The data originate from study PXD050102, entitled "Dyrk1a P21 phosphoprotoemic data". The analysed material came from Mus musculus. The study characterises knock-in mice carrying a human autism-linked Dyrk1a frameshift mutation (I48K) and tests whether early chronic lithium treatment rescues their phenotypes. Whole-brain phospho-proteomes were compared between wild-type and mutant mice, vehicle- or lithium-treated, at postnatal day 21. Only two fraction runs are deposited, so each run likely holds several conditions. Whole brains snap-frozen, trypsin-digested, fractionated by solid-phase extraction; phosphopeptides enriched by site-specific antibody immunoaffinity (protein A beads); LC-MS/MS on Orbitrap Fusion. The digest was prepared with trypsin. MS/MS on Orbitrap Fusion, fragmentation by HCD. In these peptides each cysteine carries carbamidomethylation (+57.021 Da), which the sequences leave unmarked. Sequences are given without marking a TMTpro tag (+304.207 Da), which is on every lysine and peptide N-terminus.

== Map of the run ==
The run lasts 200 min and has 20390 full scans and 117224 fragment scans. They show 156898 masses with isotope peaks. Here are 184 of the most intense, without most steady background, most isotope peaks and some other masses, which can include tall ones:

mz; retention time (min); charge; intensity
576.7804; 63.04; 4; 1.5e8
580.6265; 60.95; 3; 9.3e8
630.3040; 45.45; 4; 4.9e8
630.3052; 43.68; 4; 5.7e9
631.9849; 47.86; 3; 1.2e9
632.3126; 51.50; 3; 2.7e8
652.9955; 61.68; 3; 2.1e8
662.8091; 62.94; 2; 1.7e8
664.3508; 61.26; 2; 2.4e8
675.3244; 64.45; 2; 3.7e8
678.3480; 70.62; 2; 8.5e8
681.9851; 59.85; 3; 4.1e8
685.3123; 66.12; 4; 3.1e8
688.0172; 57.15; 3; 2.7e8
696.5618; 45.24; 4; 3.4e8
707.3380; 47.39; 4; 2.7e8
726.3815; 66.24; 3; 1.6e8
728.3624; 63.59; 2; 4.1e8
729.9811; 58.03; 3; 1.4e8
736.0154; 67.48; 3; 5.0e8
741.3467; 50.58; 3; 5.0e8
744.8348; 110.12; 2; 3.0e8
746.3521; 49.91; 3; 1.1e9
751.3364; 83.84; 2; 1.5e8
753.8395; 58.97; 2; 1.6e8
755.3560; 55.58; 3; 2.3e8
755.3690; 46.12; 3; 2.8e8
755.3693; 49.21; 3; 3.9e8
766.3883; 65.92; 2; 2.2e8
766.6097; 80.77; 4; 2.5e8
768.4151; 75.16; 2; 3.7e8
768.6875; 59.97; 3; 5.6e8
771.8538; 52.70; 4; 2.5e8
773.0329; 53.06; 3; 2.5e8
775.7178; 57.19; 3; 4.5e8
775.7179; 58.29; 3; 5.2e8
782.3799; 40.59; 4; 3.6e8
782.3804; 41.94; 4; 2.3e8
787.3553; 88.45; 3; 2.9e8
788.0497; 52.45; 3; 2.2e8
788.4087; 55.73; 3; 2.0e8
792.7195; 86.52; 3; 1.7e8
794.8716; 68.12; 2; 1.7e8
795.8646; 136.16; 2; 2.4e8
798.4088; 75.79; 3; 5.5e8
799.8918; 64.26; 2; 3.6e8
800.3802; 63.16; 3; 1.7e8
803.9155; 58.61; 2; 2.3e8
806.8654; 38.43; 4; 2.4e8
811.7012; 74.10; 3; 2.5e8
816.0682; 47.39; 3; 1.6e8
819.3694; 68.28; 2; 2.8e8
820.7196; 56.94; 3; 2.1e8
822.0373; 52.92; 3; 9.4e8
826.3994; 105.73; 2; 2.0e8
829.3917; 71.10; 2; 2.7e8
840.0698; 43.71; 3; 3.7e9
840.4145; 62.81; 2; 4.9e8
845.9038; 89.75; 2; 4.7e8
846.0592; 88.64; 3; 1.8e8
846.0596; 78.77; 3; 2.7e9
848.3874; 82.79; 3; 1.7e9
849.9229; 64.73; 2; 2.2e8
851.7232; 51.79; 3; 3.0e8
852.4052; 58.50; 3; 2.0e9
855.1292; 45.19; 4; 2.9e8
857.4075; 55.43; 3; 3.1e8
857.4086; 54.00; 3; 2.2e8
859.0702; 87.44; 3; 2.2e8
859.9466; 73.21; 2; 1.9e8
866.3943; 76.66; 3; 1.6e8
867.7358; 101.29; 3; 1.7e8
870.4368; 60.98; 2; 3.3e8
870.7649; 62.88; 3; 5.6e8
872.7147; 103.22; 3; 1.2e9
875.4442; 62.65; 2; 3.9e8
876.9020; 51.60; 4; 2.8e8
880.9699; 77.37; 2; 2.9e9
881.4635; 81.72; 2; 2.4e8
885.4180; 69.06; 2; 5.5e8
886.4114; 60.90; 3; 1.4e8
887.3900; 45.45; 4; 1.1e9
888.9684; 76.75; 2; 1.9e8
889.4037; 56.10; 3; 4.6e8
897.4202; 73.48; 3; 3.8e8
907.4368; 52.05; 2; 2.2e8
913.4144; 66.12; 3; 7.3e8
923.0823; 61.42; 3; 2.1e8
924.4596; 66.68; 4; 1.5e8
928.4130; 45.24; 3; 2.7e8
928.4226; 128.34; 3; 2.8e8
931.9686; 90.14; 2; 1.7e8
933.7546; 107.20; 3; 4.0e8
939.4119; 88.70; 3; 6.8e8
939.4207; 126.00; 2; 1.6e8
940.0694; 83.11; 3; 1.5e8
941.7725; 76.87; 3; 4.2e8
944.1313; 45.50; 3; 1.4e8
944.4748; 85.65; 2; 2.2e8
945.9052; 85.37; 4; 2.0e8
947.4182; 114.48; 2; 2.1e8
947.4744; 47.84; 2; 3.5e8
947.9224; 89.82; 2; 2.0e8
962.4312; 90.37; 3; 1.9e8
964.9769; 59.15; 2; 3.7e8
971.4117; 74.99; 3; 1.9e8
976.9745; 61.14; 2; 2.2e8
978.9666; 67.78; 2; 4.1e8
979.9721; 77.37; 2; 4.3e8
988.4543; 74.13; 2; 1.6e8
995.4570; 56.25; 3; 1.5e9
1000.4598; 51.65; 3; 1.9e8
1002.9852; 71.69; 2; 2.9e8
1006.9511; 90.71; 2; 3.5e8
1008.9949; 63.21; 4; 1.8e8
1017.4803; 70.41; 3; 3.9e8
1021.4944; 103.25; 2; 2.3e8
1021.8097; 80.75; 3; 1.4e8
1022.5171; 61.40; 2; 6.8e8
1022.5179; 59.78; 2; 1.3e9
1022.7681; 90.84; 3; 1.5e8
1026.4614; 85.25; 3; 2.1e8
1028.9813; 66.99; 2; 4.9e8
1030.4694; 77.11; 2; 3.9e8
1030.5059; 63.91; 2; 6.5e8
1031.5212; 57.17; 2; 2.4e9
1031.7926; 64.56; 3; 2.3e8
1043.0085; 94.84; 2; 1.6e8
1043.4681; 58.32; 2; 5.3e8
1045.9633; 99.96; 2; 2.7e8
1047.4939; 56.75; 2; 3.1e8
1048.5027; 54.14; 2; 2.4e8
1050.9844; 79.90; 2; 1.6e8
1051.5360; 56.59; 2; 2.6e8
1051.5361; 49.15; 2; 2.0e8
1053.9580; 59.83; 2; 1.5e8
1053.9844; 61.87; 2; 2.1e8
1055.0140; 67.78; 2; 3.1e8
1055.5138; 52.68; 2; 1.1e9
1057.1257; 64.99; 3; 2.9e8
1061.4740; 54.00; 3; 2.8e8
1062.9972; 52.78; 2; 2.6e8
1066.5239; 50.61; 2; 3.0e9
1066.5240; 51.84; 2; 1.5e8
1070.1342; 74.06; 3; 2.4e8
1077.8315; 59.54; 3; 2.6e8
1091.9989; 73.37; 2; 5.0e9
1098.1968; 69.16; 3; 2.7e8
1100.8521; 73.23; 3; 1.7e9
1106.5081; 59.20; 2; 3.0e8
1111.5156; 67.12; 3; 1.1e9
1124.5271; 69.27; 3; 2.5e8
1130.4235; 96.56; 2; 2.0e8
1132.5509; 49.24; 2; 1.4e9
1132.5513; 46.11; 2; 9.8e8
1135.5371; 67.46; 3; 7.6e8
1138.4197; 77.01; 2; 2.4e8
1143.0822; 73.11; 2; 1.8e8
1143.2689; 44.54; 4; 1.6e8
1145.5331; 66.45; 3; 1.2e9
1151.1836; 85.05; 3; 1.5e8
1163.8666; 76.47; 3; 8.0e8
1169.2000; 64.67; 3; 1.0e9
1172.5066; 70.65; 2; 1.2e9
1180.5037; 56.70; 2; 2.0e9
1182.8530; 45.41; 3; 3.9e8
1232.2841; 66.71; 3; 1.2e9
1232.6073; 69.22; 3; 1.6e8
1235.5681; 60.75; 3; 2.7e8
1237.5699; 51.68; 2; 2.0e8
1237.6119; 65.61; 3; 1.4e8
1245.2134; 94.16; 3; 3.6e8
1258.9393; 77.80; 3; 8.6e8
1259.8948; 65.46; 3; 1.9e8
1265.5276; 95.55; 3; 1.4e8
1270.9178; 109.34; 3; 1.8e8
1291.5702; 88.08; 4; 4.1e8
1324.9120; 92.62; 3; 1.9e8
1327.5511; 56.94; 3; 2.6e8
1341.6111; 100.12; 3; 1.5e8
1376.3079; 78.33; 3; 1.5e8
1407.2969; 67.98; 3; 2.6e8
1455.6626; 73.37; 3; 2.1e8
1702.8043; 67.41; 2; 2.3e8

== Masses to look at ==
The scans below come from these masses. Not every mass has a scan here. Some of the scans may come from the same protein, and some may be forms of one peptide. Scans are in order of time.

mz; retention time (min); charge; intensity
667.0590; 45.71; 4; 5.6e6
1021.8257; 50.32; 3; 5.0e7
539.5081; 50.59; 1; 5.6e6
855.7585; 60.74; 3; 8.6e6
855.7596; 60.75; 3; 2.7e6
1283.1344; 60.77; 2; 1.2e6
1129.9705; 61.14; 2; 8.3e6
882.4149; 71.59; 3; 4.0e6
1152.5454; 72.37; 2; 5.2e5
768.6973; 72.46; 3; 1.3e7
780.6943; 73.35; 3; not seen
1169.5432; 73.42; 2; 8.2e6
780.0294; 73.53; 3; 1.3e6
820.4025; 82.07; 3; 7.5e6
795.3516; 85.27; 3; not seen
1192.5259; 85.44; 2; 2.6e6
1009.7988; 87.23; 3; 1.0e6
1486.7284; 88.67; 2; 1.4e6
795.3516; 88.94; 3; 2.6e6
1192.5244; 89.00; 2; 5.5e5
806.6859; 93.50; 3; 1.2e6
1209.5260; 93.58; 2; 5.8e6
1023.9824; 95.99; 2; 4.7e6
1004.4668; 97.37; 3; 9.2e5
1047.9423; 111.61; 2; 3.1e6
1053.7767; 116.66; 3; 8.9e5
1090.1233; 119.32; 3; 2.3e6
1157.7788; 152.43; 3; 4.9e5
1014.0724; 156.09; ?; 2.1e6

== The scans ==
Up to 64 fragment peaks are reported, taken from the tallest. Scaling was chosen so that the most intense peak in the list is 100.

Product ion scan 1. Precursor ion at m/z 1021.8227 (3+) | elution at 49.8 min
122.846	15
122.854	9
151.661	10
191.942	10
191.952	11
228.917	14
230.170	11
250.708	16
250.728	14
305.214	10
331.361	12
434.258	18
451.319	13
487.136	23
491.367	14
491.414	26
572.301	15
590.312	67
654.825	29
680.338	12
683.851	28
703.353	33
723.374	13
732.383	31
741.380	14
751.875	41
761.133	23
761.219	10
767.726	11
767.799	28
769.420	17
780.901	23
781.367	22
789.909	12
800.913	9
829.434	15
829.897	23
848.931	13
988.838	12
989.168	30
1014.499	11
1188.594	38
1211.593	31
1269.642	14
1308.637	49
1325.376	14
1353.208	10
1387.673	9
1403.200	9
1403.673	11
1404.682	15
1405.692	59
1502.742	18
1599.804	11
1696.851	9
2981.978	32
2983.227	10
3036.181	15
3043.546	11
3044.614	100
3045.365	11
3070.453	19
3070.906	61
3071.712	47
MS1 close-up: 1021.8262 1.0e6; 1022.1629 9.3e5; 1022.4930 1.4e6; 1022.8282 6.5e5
Possible identities:
- ESS[+79.9663]PPREEAPPPPPPTEDSCAK - 80%
- ES[+79.9663]SPPREEAPPPPPPTEDSCAK - 10%
Localization is not certain.
Explained peaks, taking the likeliest candidate:
305.214,intact tag
434.258,b1+
451.319,y1+
590.312,b3-H3PO4+
654.825,y9++
680.338,PPREEA internal
683.851,b10-H3PO4++
703.353,y10++
732.383,b11-H3PO4++
751.875,y11++
769.420,y4+
780.901,b12-H3PO4++
781.367,b11++
829.434,b13-H3PO4++
829.897,b12++
848.931,y13++
989.168,parent-H3PO4+++
1188.594,y19++
1211.593,y8+
1269.642,b9-H3PO4+
1308.637,y9+
1387.673,y10-H2O+
1405.692,y10+
1502.742,y11+
1599.804,y12+
1696.851,y13+

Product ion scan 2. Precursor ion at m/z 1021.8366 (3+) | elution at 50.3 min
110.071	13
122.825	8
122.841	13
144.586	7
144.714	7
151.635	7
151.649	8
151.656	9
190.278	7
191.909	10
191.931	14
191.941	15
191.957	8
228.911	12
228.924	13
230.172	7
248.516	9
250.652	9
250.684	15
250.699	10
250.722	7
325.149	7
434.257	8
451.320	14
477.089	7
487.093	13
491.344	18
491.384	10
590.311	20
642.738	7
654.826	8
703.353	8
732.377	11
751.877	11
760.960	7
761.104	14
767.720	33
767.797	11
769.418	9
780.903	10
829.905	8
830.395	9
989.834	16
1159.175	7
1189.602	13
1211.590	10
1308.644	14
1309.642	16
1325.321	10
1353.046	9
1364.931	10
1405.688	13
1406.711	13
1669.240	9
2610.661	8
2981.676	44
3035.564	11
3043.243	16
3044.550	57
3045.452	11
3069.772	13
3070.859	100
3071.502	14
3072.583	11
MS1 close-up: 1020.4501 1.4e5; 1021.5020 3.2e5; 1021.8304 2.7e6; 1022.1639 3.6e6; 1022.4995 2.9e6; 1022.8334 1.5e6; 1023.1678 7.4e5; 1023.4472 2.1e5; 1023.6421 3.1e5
Possible identities:
- ESS[+79.9663]PPREEAPPPPPPTEDSCAK - 70%
- ES[+79.9663]SPPREEAPPPPPPTEDSCAK - 15%
Localization is not certain.
Explained peaks, taking the likeliest candidate:
434.257,b1+
451.320,y1+
590.311,b3-H3PO4+
654.826,y9++
703.353,y10++
732.377,b11-H3PO4++
751.877,y11++
769.418,y4+
780.903,b12-H3PO4++
1211.590,y8+
1308.644,y9+
1309.642,y9+ isotope
1405.688,y10+

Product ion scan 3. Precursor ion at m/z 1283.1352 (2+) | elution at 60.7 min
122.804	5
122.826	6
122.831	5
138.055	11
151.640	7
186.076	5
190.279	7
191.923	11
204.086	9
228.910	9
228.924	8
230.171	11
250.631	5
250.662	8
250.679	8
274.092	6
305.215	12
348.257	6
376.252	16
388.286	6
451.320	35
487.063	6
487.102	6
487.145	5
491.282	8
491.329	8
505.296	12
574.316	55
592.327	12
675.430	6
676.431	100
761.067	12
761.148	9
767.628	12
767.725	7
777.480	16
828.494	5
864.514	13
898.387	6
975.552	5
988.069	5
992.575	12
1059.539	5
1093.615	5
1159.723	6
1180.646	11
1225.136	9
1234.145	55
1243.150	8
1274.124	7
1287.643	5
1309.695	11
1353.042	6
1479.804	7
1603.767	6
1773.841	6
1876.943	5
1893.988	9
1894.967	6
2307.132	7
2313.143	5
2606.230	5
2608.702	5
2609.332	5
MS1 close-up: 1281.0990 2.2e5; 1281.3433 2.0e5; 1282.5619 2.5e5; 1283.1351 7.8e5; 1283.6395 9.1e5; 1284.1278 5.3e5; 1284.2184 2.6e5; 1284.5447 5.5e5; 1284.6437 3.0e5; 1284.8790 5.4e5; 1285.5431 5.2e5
Possible identities:
- AES[+79.9663]PETSAVESTQSTPQK - 90%
Explained peaks:
305.215,intact tag
348.257,a1+
376.252,b1+
451.320,y1+
505.296,b2+
574.316,b3-H3PO4+
676.431,y3+
777.480,y4+
864.514,y5+
898.387,b5+
975.552,y6-NH3+
992.575,y6+
1059.539,b8-H3PO4+
1093.615,y7+
1180.646,y8+
1234.145,parent-H3PO4++
1274.124,parent-H2O++
1287.643,b10-H3PO4+
1309.695,y9+
1479.804,y11+
1603.767,b13-H3PO4+
1876.943,y15-NH3+
1893.988,y15+

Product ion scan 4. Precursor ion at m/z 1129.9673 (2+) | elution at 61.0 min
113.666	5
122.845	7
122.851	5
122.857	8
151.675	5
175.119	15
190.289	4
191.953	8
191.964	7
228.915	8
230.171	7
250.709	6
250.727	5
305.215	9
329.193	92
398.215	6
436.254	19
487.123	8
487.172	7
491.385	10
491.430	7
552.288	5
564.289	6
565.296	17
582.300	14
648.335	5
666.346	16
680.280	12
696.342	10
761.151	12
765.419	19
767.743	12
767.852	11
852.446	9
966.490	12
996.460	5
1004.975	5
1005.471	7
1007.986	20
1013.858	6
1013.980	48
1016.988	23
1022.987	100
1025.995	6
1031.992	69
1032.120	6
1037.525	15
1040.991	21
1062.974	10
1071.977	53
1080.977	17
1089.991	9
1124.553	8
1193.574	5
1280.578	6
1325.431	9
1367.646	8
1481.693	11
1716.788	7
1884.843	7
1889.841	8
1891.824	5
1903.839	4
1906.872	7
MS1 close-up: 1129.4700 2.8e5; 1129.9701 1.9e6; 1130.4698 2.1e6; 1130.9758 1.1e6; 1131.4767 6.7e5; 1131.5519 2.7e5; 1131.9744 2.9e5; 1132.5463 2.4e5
Possible identities:
- METVSNASSSS[+79.9663]NPSS[+79.9663]PGR - 45%
- METVSNASS[+79.9663]SSNPSS[+79.9663]PGR - 30%
- METVSNASSS[+79.9663]SNPSS[+79.9663]PGR - 15%
Localization is not certain.
Explained peaks, taking the likeliest candidate:
175.119,y1+
305.215,intact tag
329.193,y3+
398.215,y4-H3PO4+
436.254,b1+
565.296,b2+
582.300,y6-H3PO4+
648.335,b3-H2O+
666.346,b3+
680.280,y6+
696.342,y7-H3PO4+
765.419,b4+
852.446,b5+
966.490,b6+
1037.525,b7+
1080.977,parent-H3PO4++
1124.553,b8+
1193.574,b9-H2O+
1367.646,b11-H3PO4+
1481.693,b12-H3PO4+

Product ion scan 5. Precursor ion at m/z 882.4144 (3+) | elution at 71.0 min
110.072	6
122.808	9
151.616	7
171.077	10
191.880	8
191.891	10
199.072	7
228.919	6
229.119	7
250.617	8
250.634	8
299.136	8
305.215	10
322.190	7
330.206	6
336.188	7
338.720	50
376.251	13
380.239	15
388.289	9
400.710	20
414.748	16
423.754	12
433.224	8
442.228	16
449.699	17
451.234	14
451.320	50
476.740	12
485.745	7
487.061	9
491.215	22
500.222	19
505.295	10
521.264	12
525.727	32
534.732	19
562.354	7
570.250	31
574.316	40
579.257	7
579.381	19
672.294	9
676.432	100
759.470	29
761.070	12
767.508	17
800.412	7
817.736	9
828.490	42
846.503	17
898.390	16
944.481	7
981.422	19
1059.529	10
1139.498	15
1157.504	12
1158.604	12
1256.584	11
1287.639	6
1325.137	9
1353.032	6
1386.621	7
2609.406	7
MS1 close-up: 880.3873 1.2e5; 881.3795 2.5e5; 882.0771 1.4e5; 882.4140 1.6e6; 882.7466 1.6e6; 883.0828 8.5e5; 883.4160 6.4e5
Compared with scan 3, this peptide measures about 79.97 Da heavier. Shared peaks include that scan's b1+, b2+, b5+, y1+ and y3+. Shifted by that mass: that scan's y5+ to 944.481.
Possible identities:
- AES[+79.9663]PETSAVESTQST[+79.9663]PQK - 98%
Explained peaks:
229.119,VE internal
305.215,intact tag
330.206,y3-NH3++
338.720,y3++
376.251,b1+
380.239,y4-H3PO4++
423.754,y5-H3PO4++
451.320,y1+
505.295,b2+
562.354,y2-NH3+
574.316,b3-H3PO4+
579.381,y2+
672.294,b3+
676.432,y3+
759.470,y4-H3PO4+
800.412,b5-H3PO4+
846.503,y5-H3PO4+
898.390,b5+
944.481,y5+
981.422,b6-H2O+
1059.529,b8-H3PO4+
1139.498,b8-H2O+
1157.504,b8+
1158.604,b9-H3PO4+
1256.584,b9+
1287.639,b10-H3PO4+

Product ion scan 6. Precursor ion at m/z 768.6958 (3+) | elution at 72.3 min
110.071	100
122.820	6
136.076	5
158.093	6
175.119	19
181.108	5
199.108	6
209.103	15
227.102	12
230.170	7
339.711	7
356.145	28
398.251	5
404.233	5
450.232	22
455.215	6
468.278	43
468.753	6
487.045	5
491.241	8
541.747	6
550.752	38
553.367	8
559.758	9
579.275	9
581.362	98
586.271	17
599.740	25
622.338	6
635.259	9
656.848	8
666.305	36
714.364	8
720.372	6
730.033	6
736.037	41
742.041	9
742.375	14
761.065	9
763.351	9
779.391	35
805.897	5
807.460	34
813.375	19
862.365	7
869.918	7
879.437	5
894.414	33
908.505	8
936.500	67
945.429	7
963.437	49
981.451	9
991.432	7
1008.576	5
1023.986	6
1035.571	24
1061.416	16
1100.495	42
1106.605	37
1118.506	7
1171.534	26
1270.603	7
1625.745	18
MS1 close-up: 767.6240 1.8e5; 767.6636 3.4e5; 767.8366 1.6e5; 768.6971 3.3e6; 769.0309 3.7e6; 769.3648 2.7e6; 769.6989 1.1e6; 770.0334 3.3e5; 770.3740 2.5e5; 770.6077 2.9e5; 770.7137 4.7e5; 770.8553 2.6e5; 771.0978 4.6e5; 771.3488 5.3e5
Possible identities:
- YLPEEVAHS[+79.9663]DISETSSR - 99%
Explained peaks:
110.071,imm(H)
136.076,imm(Y)
158.093,y1-NH3+
175.119,y1+
181.108,AH-CO internal
199.108,PE-CO internal
209.103,AH internal
227.102,PE internal
356.145,PEE internal
450.232,y4+
455.215,PEEV internal
468.278,b1+
550.752,y10-H3PO4++
553.367,a2+
579.275,y5+
581.362,b2+
586.271,y11-H3PO4++
599.740,y10++
622.338,b8++
635.259,y11++
656.848,b9-H3PO4++
666.305,y6+
714.364,b10-H3PO4++
736.037,parent-H3PO4+++
763.351,b10++
779.391,y7+
807.460,b4+
813.375,y15-H3PO4++
862.365,y15++
869.918,y16-H3PO4++
894.414,y8+
908.505,a5+
936.500,b5+
963.437,y9-H3PO4+
1035.571,b6+
1061.416,y9+
1100.495,y10-H3PO4+
1106.605,b7+
1171.534,y11-H3PO4+
1270.603,y12-H3PO4+
1625.745,y15-H3PO4+

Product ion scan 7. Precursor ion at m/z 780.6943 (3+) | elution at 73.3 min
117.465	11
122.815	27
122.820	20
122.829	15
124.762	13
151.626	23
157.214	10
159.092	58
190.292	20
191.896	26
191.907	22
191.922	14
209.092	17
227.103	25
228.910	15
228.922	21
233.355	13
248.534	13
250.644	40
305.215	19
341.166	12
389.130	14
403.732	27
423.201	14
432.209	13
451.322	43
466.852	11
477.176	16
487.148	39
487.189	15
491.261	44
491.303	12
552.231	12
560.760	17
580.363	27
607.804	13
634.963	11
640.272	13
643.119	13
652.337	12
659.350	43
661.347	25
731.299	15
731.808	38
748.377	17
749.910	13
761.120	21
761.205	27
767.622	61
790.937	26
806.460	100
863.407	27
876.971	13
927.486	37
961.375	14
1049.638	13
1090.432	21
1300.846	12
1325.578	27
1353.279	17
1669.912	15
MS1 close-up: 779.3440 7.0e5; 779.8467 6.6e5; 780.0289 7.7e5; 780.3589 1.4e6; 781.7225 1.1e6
Possible identities:
- TAS[+79.9663]DSDEQQWPEEK as its M+2 isotope - 55%
- T[+79.9663]ASDSDEQQWPEEK as its M+2 isotope - 25%
- TASDS[+79.9663]DEQQWPEEK as its M+2 isotope - 10%
Localization is not certain.
Explained peaks, taking the likeliest candidate:
159.092,imm(W)
305.215,intact tag
403.732,y4++
451.322,y1+
580.363,y2+
661.347,b4-H3PO4+
748.377,b5-H3PO4+
806.460,y4+
863.407,b6-H3PO4+
961.375,b6+
1090.432,b7+

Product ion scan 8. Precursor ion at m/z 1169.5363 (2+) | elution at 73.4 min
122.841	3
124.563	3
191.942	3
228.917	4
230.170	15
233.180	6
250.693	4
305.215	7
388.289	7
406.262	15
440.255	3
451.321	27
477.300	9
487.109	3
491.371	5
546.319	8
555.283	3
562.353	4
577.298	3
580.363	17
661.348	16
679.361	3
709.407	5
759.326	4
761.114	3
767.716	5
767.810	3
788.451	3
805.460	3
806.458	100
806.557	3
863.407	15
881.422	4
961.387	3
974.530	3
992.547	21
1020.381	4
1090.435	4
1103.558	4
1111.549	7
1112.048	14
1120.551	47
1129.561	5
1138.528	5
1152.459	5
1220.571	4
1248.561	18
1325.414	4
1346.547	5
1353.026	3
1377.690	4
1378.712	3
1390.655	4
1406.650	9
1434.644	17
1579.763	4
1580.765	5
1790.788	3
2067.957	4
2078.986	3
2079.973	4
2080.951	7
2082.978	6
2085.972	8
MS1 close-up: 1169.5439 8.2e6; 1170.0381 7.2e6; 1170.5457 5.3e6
Possible identities:
- TAS[+79.9663]DSDEQQWPEEK - 98%
Explained peaks:
305.215,intact tag
406.262,b1+
451.321,y1+
477.300,b2+
546.319,b3-H3PO4+
562.353,y2-H2O+
580.363,y2+
661.348,b4-H3PO4+
709.407,y3+
759.326,b4+
788.451,y4-H2O+
806.458,y4+
863.407,b6-H3PO4+
961.387,b6+
974.530,y5-H2O+
992.547,y5+
1090.435,b7+
1120.551,parent-H3PO4++
1248.561,b9-H3PO4+
1346.547,b9+
1377.690,y8+
1434.644,b10-H3PO4+
1579.763,y10+
1580.765,y10+ isotope

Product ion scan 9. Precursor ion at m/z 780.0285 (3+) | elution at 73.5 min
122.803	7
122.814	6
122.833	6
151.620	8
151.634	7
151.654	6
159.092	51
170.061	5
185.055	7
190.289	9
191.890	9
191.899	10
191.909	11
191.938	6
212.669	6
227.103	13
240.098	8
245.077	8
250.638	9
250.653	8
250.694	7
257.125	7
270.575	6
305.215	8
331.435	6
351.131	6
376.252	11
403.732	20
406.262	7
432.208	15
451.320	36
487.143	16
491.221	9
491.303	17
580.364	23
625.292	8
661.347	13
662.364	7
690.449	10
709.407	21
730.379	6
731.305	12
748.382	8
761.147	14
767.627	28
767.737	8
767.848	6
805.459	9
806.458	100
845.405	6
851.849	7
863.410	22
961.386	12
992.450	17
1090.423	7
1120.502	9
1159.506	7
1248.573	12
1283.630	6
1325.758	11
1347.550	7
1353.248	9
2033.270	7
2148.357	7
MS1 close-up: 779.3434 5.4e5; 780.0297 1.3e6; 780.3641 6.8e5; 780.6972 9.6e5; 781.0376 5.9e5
Same neutral mass as scan 8, in a different charge state and at about the same time. Recurring here: scan 8's b1+, b6+, b7+, y1+, y2+, y3+ and y4+.
Possible identities:
- TAS[+79.9663]DSDEQQWPEEK - 75%
- TASDS[+79.9663]DEQQWPEEK - 20%
Localization is not certain.
Explained peaks, taking the likeliest candidate:
159.092,imm(W)
227.103,PE internal
245.077,DE internal
257.125,QQ internal
305.215,intact tag
403.732,y4++
406.262,b1+
451.320,y1+
580.364,y2+
661.347,b4-H3PO4+
709.407,y3+
748.382,b5-H3PO4+
806.458,y4+
863.410,b6-H3PO4+
961.386,b6+
992.450,b7-H3PO4+
1090.423,b7+
1120.502,b8-H3PO4+
1248.573,b9-H3PO4+

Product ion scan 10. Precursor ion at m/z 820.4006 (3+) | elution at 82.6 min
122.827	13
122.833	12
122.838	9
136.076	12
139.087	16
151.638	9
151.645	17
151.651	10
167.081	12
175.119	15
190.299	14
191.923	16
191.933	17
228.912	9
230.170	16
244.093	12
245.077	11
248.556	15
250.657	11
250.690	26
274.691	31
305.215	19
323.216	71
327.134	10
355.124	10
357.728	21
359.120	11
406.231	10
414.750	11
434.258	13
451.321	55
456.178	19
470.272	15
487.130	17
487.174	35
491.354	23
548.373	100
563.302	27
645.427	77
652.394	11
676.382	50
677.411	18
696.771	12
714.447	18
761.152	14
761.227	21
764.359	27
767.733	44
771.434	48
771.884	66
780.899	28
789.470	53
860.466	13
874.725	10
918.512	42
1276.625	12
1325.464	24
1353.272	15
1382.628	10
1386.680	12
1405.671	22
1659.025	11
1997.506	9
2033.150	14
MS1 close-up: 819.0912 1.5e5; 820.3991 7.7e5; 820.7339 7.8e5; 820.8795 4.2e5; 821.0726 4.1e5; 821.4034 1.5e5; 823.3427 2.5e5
Possible identities:
- EELLENEDEQNS[+79.9663]PPK - 99%
Explained peaks:
244.093,EN internal
245.077,ED internal
274.691,y2++
305.215,intact tag
323.216,y3++
357.728,y4-H3PO4++
359.120,NED internal
414.750,y5-H3PO4++
434.258,b1+
451.321,y1+
548.373,y2+
563.302,b2+
645.427,y3+
676.382,b3+
714.447,y4-H3PO4+
789.470,b4+
918.512,b5+
1276.625,b8+
1405.671,b9+

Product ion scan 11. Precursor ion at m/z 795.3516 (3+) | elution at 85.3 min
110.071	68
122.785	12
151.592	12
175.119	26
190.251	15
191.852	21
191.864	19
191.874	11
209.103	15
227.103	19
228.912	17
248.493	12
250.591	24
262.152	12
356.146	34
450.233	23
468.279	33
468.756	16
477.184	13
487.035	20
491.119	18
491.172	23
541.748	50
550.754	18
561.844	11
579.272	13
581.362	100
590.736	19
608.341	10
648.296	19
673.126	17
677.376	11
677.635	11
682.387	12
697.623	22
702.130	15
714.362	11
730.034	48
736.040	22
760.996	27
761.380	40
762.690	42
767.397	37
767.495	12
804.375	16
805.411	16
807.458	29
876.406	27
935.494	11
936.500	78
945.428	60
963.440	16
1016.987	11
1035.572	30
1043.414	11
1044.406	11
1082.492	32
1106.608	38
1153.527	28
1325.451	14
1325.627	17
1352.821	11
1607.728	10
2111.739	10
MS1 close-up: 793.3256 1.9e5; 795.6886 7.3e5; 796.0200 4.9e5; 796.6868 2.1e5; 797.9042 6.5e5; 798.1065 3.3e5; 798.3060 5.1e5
Compared with scan 6, the neutral mass is about 79.97 Da heavier. Shared peaks include that scan's b2+, b4+, b5+, b6+, b7+, y1+, y4+ and y5+.
Possible identities:
- YLPEEVAHS[+79.9663]DIS[+79.9663]ETSSR - 99%
Explained peaks:
110.071,imm(H)
175.119,y1+
209.103,AH internal
227.103,PE internal
262.152,y2+
356.146,PEE internal
450.233,y4+
468.279,b1+
579.272,y5+
581.362,b2+
590.736,y10-H3PO4++
648.296,y6-H3PO4+
714.362,b10-H3PO4++
761.380,y7-H3PO4+
762.690,parent-H3PO4+++
807.458,b4+
876.406,y8-H3PO4+
936.500,b5+
1035.572,b6+
1043.414,y9-H3PO4+
1106.608,b7+

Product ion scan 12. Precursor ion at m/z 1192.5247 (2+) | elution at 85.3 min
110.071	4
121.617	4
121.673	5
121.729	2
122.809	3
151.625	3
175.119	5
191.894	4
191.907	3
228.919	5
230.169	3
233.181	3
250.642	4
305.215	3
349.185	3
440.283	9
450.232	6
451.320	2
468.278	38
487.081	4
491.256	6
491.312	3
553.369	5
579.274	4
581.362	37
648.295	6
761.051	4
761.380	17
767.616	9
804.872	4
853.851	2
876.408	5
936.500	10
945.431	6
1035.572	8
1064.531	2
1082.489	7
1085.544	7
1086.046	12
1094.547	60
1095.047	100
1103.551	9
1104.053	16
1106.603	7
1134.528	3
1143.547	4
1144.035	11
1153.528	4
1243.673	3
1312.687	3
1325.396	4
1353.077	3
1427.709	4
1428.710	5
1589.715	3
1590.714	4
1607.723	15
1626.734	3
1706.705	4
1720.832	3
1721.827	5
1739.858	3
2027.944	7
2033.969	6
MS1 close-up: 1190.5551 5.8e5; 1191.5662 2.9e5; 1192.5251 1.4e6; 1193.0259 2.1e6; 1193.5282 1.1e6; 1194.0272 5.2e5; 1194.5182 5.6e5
Same neutral mass as scan 11, in a different charge state and at about the same time. Shared peaks include scan 11's b1+, b2+, b5+, b6+, b7+, y1+, y4+ and y5+.
Possible identities:
- YLPEEVAHS[+79.9663]DIS[+79.9663]ETSSR - 99%
Explained peaks:
110.071,imm(H)
175.119,y1+
305.215,intact tag
349.185,y3+
440.283,a1+
450.232,y4+
468.278,b1+
553.369,a2+
579.274,y5+
581.362,b2+
648.295,y6-H3PO4+
761.380,y7-H3PO4+
876.408,y8-H3PO4+
936.500,b5+
1035.572,b6+
1106.603,b7+
1143.547,parent-H3PO4++
1243.673,b8+
1312.687,b9-H3PO4+
1427.709,b10-H3PO4+
1428.710,b10-H3PO4+ isotope

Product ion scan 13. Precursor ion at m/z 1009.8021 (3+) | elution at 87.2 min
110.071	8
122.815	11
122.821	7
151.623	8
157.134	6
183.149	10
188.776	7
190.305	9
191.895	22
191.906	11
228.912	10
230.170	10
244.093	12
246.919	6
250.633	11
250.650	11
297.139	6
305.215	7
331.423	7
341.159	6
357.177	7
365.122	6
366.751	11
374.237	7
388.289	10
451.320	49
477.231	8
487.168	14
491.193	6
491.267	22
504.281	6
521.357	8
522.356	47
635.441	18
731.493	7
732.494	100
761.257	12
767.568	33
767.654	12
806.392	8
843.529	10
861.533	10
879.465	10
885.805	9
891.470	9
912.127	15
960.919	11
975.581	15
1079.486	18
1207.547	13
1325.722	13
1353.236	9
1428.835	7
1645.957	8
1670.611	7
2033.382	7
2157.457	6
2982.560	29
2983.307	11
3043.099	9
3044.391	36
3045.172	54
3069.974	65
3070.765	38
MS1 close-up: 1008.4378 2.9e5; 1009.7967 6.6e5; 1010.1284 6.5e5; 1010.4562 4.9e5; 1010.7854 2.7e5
Possible identities:
- S[+79.9663]SDDTTDAQM[+15.9949]DEQDLNEPLAK - 35%
- SSDDT[+79.9663]TDAQM[+15.9949]DEQDLNEPLAK - 25%
- SSDDTT[+79.9663]DAQM[+15.9949]DEQDLNEPLAK - 15%
- SS[+79.9663]DDTTDAQM[+15.9949]DEQDLNEPLAK - 15%
Localization is not certain.
Explained peaks, taking the likeliest candidate:
305.215,intact tag
357.177,QDL internal
366.751,y4++
451.320,y1+
522.356,y2+
635.441,y3+
732.494,y4+
843.529,y5-H2O+
861.533,y5+
975.581,y6+
1079.486,b8-H3PO4+
1207.547,b9-H3PO4+

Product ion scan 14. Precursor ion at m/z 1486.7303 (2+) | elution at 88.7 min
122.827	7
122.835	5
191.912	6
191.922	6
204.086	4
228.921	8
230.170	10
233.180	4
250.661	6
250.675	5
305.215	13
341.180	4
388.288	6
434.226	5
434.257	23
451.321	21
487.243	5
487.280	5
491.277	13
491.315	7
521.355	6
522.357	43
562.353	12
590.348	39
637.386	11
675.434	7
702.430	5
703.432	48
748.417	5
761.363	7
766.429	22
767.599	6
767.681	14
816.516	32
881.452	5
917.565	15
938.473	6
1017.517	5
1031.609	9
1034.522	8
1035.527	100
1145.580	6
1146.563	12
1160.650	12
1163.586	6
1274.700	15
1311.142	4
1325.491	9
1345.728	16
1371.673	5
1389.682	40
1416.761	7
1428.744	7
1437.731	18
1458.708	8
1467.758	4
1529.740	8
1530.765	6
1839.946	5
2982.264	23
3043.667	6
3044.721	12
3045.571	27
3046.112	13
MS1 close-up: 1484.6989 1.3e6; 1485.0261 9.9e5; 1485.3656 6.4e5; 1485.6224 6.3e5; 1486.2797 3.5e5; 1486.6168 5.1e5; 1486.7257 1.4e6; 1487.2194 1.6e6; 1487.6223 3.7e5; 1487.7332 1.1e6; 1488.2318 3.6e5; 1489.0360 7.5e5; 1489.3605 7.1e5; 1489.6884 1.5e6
Possible identities:
- EGVILTNENAAS[+79.9663]PEQPGDEDAK - 99%
Explained peaks:
305.215,intact tag
434.257,b1+
451.321,y1+
491.277,b2+
522.357,y2+
562.353,a3+
590.348,b3+
637.386,y3+
675.434,a4+
703.432,b4+
748.417,y4-H2O+
766.429,y4+
816.516,b5+
881.452,y5+
917.565,b6+
938.473,y6+
1017.517,y7-H2O+
1031.609,b7+
1035.527,y7+
1145.580,y8-H2O+
1146.563,y8-NH3+
1160.650,b8+
1163.586,y8+
1274.700,b9+
1345.728,b10+
1371.673,y10-H2O+
1389.682,y10+
1416.761,b11+
1437.731,parent-H3PO4++
1458.708,y11-H3PO4+
1529.740,y12-H3PO4+
1839.946,b15-H3PO4+

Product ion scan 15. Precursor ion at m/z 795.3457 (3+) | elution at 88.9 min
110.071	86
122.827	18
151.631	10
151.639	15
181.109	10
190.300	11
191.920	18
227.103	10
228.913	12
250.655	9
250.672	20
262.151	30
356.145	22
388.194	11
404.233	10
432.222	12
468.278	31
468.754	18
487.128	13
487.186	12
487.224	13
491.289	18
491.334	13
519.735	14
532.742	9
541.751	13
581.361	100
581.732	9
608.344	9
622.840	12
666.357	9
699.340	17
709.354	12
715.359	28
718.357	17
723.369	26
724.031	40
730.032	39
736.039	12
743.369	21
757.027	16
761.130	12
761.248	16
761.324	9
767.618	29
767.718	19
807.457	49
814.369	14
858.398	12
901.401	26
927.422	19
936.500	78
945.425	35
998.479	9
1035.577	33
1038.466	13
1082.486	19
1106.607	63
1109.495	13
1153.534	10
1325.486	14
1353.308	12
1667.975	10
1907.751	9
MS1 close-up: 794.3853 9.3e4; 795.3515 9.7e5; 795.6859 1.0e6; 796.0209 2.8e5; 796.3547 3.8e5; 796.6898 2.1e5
The same precursor as scan 11, but 4 min later. A modification may sit on another residue here, which would move the fragments between the two sites. The peaks in common include scan 11's b1+, b2+, b4+, b5+, b6+, b7+ and y2+.
Possible identities:
- YLPEEVAHSDIS[+79.9663]ETS[+79.9663]SR - 65%
- YLPEEVAHSDIS[+79.9663]ET[+79.9663]SSR - 10%
- YLPEEVAHS[+79.9663]DISETS[+79.9663]SR - 5%
Localization is not certain.
Explained peaks, taking the likeliest candidate:
110.071,imm(H)
262.151,y2+
356.145,PEE internal
432.222,y4-H3PO4+
468.278,b1+
581.361,b2+
723.369,b10++
807.457,b4+
936.500,b5+
1035.577,b6+
1106.607,b7+

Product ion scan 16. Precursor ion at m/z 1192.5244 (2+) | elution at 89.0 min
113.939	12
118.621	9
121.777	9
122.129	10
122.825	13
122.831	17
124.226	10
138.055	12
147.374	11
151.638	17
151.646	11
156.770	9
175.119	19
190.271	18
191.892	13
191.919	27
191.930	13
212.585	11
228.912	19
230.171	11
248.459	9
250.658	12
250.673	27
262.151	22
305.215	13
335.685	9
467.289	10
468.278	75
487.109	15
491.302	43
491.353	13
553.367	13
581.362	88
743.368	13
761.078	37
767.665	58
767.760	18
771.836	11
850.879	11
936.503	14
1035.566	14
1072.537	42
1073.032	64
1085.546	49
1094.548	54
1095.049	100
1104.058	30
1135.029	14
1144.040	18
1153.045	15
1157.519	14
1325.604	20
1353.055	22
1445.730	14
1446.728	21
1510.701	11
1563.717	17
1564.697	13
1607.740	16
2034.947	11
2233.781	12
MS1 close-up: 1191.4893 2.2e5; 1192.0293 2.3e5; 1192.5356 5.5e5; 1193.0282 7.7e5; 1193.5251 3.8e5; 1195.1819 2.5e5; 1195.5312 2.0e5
Possible identities:
- YLPEEVAHSDIS[+79.9663]ETS[+79.9663]SR - 50%
- YLPEEVAHSDISET[+79.9663]S[+79.9663]SR - 15%
- YLPEEVAHSDIS[+79.9663]ET[+79.9663]SSR - 10%
- YLPEEVAHS[+79.9663]DISETS[+79.9663]SR - 5%
Localization is not certain.
Explained peaks, taking the likeliest candidate:
175.119,y1+
262.151,y2+
305.215,intact tag
468.278,b1+
553.367,a2+
581.362,b2+
936.503,b5+
1035.566,b6+
1445.730,b10+
1446.728,b10+ isotope

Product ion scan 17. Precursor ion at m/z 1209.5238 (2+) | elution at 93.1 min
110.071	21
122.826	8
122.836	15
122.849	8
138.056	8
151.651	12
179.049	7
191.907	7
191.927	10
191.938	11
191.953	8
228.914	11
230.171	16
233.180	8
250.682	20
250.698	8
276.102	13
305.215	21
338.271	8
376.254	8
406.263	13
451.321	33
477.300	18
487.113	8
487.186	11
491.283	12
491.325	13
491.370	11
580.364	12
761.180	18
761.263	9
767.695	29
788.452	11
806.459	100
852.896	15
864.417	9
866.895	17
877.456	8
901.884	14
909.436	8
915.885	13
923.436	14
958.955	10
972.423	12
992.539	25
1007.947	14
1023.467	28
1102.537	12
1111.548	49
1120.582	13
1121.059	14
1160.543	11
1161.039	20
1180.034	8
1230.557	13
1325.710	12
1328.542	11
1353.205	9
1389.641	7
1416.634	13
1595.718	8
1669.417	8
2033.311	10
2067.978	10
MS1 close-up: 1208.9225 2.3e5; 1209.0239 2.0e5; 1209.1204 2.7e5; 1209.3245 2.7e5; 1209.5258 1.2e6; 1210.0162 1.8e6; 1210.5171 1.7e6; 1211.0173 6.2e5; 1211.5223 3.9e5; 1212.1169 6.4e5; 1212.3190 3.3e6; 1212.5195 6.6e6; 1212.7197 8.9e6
Relative to scan 8, this peptide measures about 79.97 Da heavier. The peaks in common include scan 8's b1+, b2+, y1+, y2+, y4+ and y5+.
Possible identities:
- TAS[+79.9663]DS[+79.9663]DEQQWPEEK - 99%
Explained peaks:
305.215,intact tag
406.263,b1+
451.321,y1+
477.300,b2+
580.364,y2+
788.452,y4-H2O+
806.459,y4+
992.539,y5+
1160.543,parent-H3PO4++
1161.039,parent-H3PO4++ isotope
1328.542,b9-H3PO4+

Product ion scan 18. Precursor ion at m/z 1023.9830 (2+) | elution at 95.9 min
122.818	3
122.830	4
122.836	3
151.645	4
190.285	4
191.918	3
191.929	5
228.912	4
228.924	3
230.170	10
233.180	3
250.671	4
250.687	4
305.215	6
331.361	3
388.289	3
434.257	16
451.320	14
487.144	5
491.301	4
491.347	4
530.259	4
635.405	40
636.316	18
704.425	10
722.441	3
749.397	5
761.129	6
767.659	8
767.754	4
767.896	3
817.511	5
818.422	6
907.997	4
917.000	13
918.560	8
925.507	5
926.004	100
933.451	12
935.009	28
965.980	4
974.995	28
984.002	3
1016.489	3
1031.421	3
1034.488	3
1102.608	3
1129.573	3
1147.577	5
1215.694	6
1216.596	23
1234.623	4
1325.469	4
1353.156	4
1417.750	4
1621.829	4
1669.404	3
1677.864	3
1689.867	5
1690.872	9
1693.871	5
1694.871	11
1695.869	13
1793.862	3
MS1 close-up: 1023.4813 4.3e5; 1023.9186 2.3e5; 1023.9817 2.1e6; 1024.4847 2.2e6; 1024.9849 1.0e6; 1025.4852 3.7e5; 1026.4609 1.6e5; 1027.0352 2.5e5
Possible identities:
- ESDLS[+79.9663]DTLS[+79.9663]PSK - 99%
Explained peaks:
305.215,intact tag
434.257,b1+
451.320,y1+
635.405,y3+
636.316,b3+
704.425,y4-H3PO4+
749.397,b4+
817.511,y5-H3PO4+
818.422,b5-H3PO4+
918.560,y6-H3PO4+
933.451,b6-H3PO4+
974.995,parent-H3PO4++
1031.421,b6+
1034.488,b7-H3PO4+
1147.577,b8-H3PO4+

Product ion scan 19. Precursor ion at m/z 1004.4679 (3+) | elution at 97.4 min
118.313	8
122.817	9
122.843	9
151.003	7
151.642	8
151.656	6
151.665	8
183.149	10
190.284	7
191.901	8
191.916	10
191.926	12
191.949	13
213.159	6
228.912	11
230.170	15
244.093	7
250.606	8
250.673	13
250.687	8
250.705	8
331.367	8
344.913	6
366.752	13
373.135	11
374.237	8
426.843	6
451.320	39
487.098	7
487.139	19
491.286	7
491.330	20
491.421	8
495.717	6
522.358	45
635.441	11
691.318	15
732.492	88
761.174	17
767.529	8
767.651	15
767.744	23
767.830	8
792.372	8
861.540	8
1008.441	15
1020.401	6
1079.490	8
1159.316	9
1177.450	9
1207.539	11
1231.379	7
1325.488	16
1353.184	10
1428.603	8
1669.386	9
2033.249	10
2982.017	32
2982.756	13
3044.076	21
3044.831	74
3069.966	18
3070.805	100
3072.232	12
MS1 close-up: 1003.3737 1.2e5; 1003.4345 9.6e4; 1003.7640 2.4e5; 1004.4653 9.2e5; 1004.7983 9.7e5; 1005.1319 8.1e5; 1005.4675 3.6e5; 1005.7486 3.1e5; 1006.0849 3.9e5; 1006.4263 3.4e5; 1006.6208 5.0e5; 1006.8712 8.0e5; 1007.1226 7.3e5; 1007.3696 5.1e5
Possible identities:
- S[+79.9663]SDDTTDAQMDEQDLNEPLAK - 65%
- SS[+79.9663]DDTTDAQMDEQDLNEPLAK - 30%
Localization is not certain.
Explained peaks, taking the likeliest candidate:
366.752,y4++
373.135,DEQ internal
451.320,y1+
522.358,y2+
635.441,y3+
691.318,b4-H3PO4+
732.492,y4+
792.372,b5-H3PO4+
861.540,y5+
1008.441,b7-H3PO4+
1079.490,b8-H3PO4+
1177.450,b8+
1207.539,b9-H3PO4+

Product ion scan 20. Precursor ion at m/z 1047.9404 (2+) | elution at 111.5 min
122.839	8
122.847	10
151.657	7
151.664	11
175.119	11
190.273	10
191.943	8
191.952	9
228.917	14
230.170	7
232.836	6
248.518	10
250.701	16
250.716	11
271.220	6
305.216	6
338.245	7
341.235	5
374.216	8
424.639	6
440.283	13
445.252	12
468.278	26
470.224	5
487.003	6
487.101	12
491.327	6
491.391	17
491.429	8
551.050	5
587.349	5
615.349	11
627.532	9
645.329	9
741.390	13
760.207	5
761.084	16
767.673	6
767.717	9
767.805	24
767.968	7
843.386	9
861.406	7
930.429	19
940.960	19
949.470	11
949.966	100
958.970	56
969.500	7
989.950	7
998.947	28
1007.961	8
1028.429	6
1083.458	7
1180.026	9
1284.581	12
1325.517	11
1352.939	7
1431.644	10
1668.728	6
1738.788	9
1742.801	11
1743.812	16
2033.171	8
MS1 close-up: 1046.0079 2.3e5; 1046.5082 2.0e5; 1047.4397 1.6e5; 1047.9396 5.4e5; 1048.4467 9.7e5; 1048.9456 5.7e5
Possible identities:
- YFGS[+79.9663]IDS[+79.9663]SEAEAGAAR - 85%
- YFGS[+79.9663]IDSS[+79.9663]EAEAGAAR - 15%
Localization is not certain.
Explained peaks, taking the likeliest candidate:
175.119,y1+
305.216,intact tag
374.216,y4+
440.283,a1+
445.252,y5+
468.278,b1+
587.349,a2+
615.349,b2+
645.329,y7+
741.390,b4-H3PO4+
861.406,y9+
930.429,y10-H3PO4+
969.500,b6-H3PO4+
998.947,parent-H3PO4++

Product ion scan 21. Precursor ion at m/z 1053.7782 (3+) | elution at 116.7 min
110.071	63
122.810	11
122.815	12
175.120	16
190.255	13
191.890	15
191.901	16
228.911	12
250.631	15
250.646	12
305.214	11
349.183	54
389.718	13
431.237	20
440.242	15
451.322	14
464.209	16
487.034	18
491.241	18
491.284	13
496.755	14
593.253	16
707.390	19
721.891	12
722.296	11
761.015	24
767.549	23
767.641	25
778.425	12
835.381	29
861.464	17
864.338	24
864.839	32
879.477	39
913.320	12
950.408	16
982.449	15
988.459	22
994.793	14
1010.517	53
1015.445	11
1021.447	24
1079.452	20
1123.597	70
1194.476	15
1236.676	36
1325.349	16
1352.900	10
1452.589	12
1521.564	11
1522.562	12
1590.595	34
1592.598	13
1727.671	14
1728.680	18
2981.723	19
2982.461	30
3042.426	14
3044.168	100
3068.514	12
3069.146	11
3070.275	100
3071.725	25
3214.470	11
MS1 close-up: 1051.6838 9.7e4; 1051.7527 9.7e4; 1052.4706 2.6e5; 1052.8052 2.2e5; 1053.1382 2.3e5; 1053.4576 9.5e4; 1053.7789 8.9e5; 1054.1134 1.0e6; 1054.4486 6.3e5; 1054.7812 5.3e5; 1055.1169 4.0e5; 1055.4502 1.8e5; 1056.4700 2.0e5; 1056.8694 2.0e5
Possible identities:
- SLSDATMLIHS[+79.9663]S[+79.9663]EEDEDLEEDSSR - 99%
Explained peaks:
110.071,imm(H)
175.120,y1+
305.214,intact tag
349.183,y3+
464.209,y4+
593.253,y5+
707.390,b4+
721.891,b11-H3PO4++
722.296,y6+
778.425,b5+
835.381,y7+
861.464,b6-H2O+
879.477,b6+
913.320,y15-H3PO4++
950.408,y8+
1010.517,b7+
1079.452,y9+
1123.597,b8+
1194.476,y10+
1236.676,b9+

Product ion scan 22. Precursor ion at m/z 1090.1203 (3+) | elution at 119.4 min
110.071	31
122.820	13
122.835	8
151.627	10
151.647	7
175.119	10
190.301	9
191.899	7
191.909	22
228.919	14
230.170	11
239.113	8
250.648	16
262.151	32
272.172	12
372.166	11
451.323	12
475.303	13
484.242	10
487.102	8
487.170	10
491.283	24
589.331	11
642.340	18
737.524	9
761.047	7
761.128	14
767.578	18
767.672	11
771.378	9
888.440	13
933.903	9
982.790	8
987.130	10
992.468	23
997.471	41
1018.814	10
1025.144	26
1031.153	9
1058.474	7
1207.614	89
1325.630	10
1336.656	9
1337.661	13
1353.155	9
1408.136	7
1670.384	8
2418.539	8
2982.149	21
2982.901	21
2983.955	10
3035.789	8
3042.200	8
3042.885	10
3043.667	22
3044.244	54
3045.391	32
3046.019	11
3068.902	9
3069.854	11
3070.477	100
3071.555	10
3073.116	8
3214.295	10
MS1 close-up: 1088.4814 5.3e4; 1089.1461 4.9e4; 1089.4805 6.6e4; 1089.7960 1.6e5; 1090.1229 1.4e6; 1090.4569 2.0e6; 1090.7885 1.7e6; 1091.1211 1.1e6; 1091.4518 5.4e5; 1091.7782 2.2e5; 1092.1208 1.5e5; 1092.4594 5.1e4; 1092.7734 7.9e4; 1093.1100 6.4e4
Possible identities:
- SS[+79.9663]TCSS[+79.9663]GEDSVFSHEPLPEEPCLPR - 10%
- SS[+79.9663]TCS[+79.9663]SGEDSVFSHEPLPEEPCLPR - 10%
- S[+79.9663]STCS[+79.9663]SGEDSVFSHEPLPEEPCLPR - 10%
- S[+79.9663]STCSS[+79.9663]GEDSVFSHEPLPEEPCLPR - 5%
Localization is not certain.
Explained peaks, taking the likeliest candidate:
110.071,imm(H)
175.119,y1+
272.172,y2+
372.166,FSH internal
642.340,y5+
771.378,y6+
997.471,y8+
1207.614,y10+
1336.656,y11+
1337.661,y11+ isotope

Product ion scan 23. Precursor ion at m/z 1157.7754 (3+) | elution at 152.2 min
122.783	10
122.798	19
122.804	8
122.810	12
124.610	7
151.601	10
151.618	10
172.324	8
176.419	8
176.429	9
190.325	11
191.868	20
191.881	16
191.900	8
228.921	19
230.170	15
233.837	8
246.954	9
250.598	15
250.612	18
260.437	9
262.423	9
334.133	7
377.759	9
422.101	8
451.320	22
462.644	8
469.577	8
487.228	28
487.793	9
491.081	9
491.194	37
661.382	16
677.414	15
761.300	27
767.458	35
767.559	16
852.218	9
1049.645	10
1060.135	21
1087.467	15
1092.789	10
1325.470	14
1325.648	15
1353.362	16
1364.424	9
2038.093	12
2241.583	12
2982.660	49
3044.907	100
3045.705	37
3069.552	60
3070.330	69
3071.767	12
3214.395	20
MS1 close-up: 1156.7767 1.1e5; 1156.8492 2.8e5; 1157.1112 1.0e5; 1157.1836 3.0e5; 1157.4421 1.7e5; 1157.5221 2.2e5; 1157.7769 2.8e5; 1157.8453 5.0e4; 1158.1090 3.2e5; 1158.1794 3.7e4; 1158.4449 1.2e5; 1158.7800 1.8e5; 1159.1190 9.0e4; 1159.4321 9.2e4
Possible identities: not identified

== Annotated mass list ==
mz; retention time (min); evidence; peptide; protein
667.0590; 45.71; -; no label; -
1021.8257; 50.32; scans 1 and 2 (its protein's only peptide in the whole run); ESS[+79.9663]PPREEAPPPPPPTEDSCAK (site uncertain); Satb2 (rests on one peptide)
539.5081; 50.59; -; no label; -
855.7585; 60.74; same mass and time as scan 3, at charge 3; AES[+79.9663]PETSAVESTQSTPQK; Pds5b
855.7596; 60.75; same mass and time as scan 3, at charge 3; AES[+79.9663]PETSAVESTQSTPQK; Pds5b
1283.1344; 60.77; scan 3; AES[+79.9663]PETSAVESTQSTPQK; Pds5b
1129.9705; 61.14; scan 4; METVSNASSSS[+79.9663]NPSS[+79.9663]PGR (site uncertain); Pds5b
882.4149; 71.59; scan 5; AES[+79.9663]PETSAVESTQST[+79.9663]PQK; Pds5b
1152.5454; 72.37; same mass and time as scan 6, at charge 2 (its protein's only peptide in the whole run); YLPEEVAHS[+79.9663]DISETSSR; Grin2a (rests on one peptide)
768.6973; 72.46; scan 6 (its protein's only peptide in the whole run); YLPEEVAHS[+79.9663]DISETSSR; Grin2a (rests on one peptide)
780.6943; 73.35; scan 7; TAS[+79.9663]DSDEQQWPEEK as its M+2 isotope (site uncertain); Pds5b
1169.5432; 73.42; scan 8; TAS[+79.9663]DSDEQQWPEEK; Pds5b
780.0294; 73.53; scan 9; TAS[+79.9663]DSDEQQWPEEK (site uncertain); Pds5b
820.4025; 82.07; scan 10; EELLENEDEQNS[+79.9663]PPK; Pds5b
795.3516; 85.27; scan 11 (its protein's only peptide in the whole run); YLPEEVAHS[+79.9663]DIS[+79.9663]ETSSR; Grin2a (rests on one peptide)
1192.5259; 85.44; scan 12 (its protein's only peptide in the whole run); YLPEEVAHS[+79.9663]DIS[+79.9663]ETSSR; Grin2a (rests on one peptide)
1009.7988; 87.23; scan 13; S[+79.9663]SDDTTDAQM[+15.9949]DEQDLNEPLAK (site uncertain); Slmap
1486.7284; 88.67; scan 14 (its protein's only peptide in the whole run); EGVILTNENAAS[+79.9663]PEQPGDEDAK; Nsun2 (rests on one peptide)
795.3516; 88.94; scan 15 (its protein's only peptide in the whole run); YLPEEVAHSDIS[+79.9663]ETS[+79.9663]SR (site uncertain); Grin2a (rests on one peptide)
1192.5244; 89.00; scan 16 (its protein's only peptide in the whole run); YLPEEVAHSDIS[+79.9663]ETS[+79.9663]SR (only a guess); Grin2a, if the peptide is right (rests on one peptide)
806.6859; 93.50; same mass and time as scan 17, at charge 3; TAS[+79.9663]DS[+79.9663]DEQQWPEEK; Pds5b
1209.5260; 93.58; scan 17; TAS[+79.9663]DS[+79.9663]DEQQWPEEK; Pds5b
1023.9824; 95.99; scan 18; ESDLS[+79.9663]DTLS[+79.9663]PSK; Slmap
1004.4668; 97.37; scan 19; S[+79.9663]SDDTTDAQMDEQDLNEPLAK (site uncertain); Slmap
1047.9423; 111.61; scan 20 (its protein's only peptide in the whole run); YFGS[+79.9663]IDS[+79.9663]SEAEAGAAR (site uncertain); Per1 (rests on one peptide)
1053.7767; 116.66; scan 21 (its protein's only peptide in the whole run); SLSDATMLIHS[+79.9663]S[+79.9663]EEDEDLEEDSSR; Ptpn21 (rests on one peptide)
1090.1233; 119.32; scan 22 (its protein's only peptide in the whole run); SS[+79.9663]TCSS[+79.9663]GEDSVFSHEPLPEEPCLPR (only a guess); Fgfr1, if the peptide is right (rests on one peptide)
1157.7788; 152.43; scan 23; no label; -
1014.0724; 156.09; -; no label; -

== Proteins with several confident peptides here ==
- Scans 3, 4, 5, 7, 8, 9, 10 and 17: 4 peptides of Sister chromatid cohesion protein PDS5 homolog B (Pds5b, Q4VA53). These scans cover residues 1152-1169, 1253-1266, 1270-1284 and 1354-1371 of its 1446 residues.
- Scans 13, 18 and 19: 2 peptides of Sarcolemmal membrane-associated protein (Slmap, Q3URD3). These scans cover residues 461-472 and 475-495 of its 845 residues.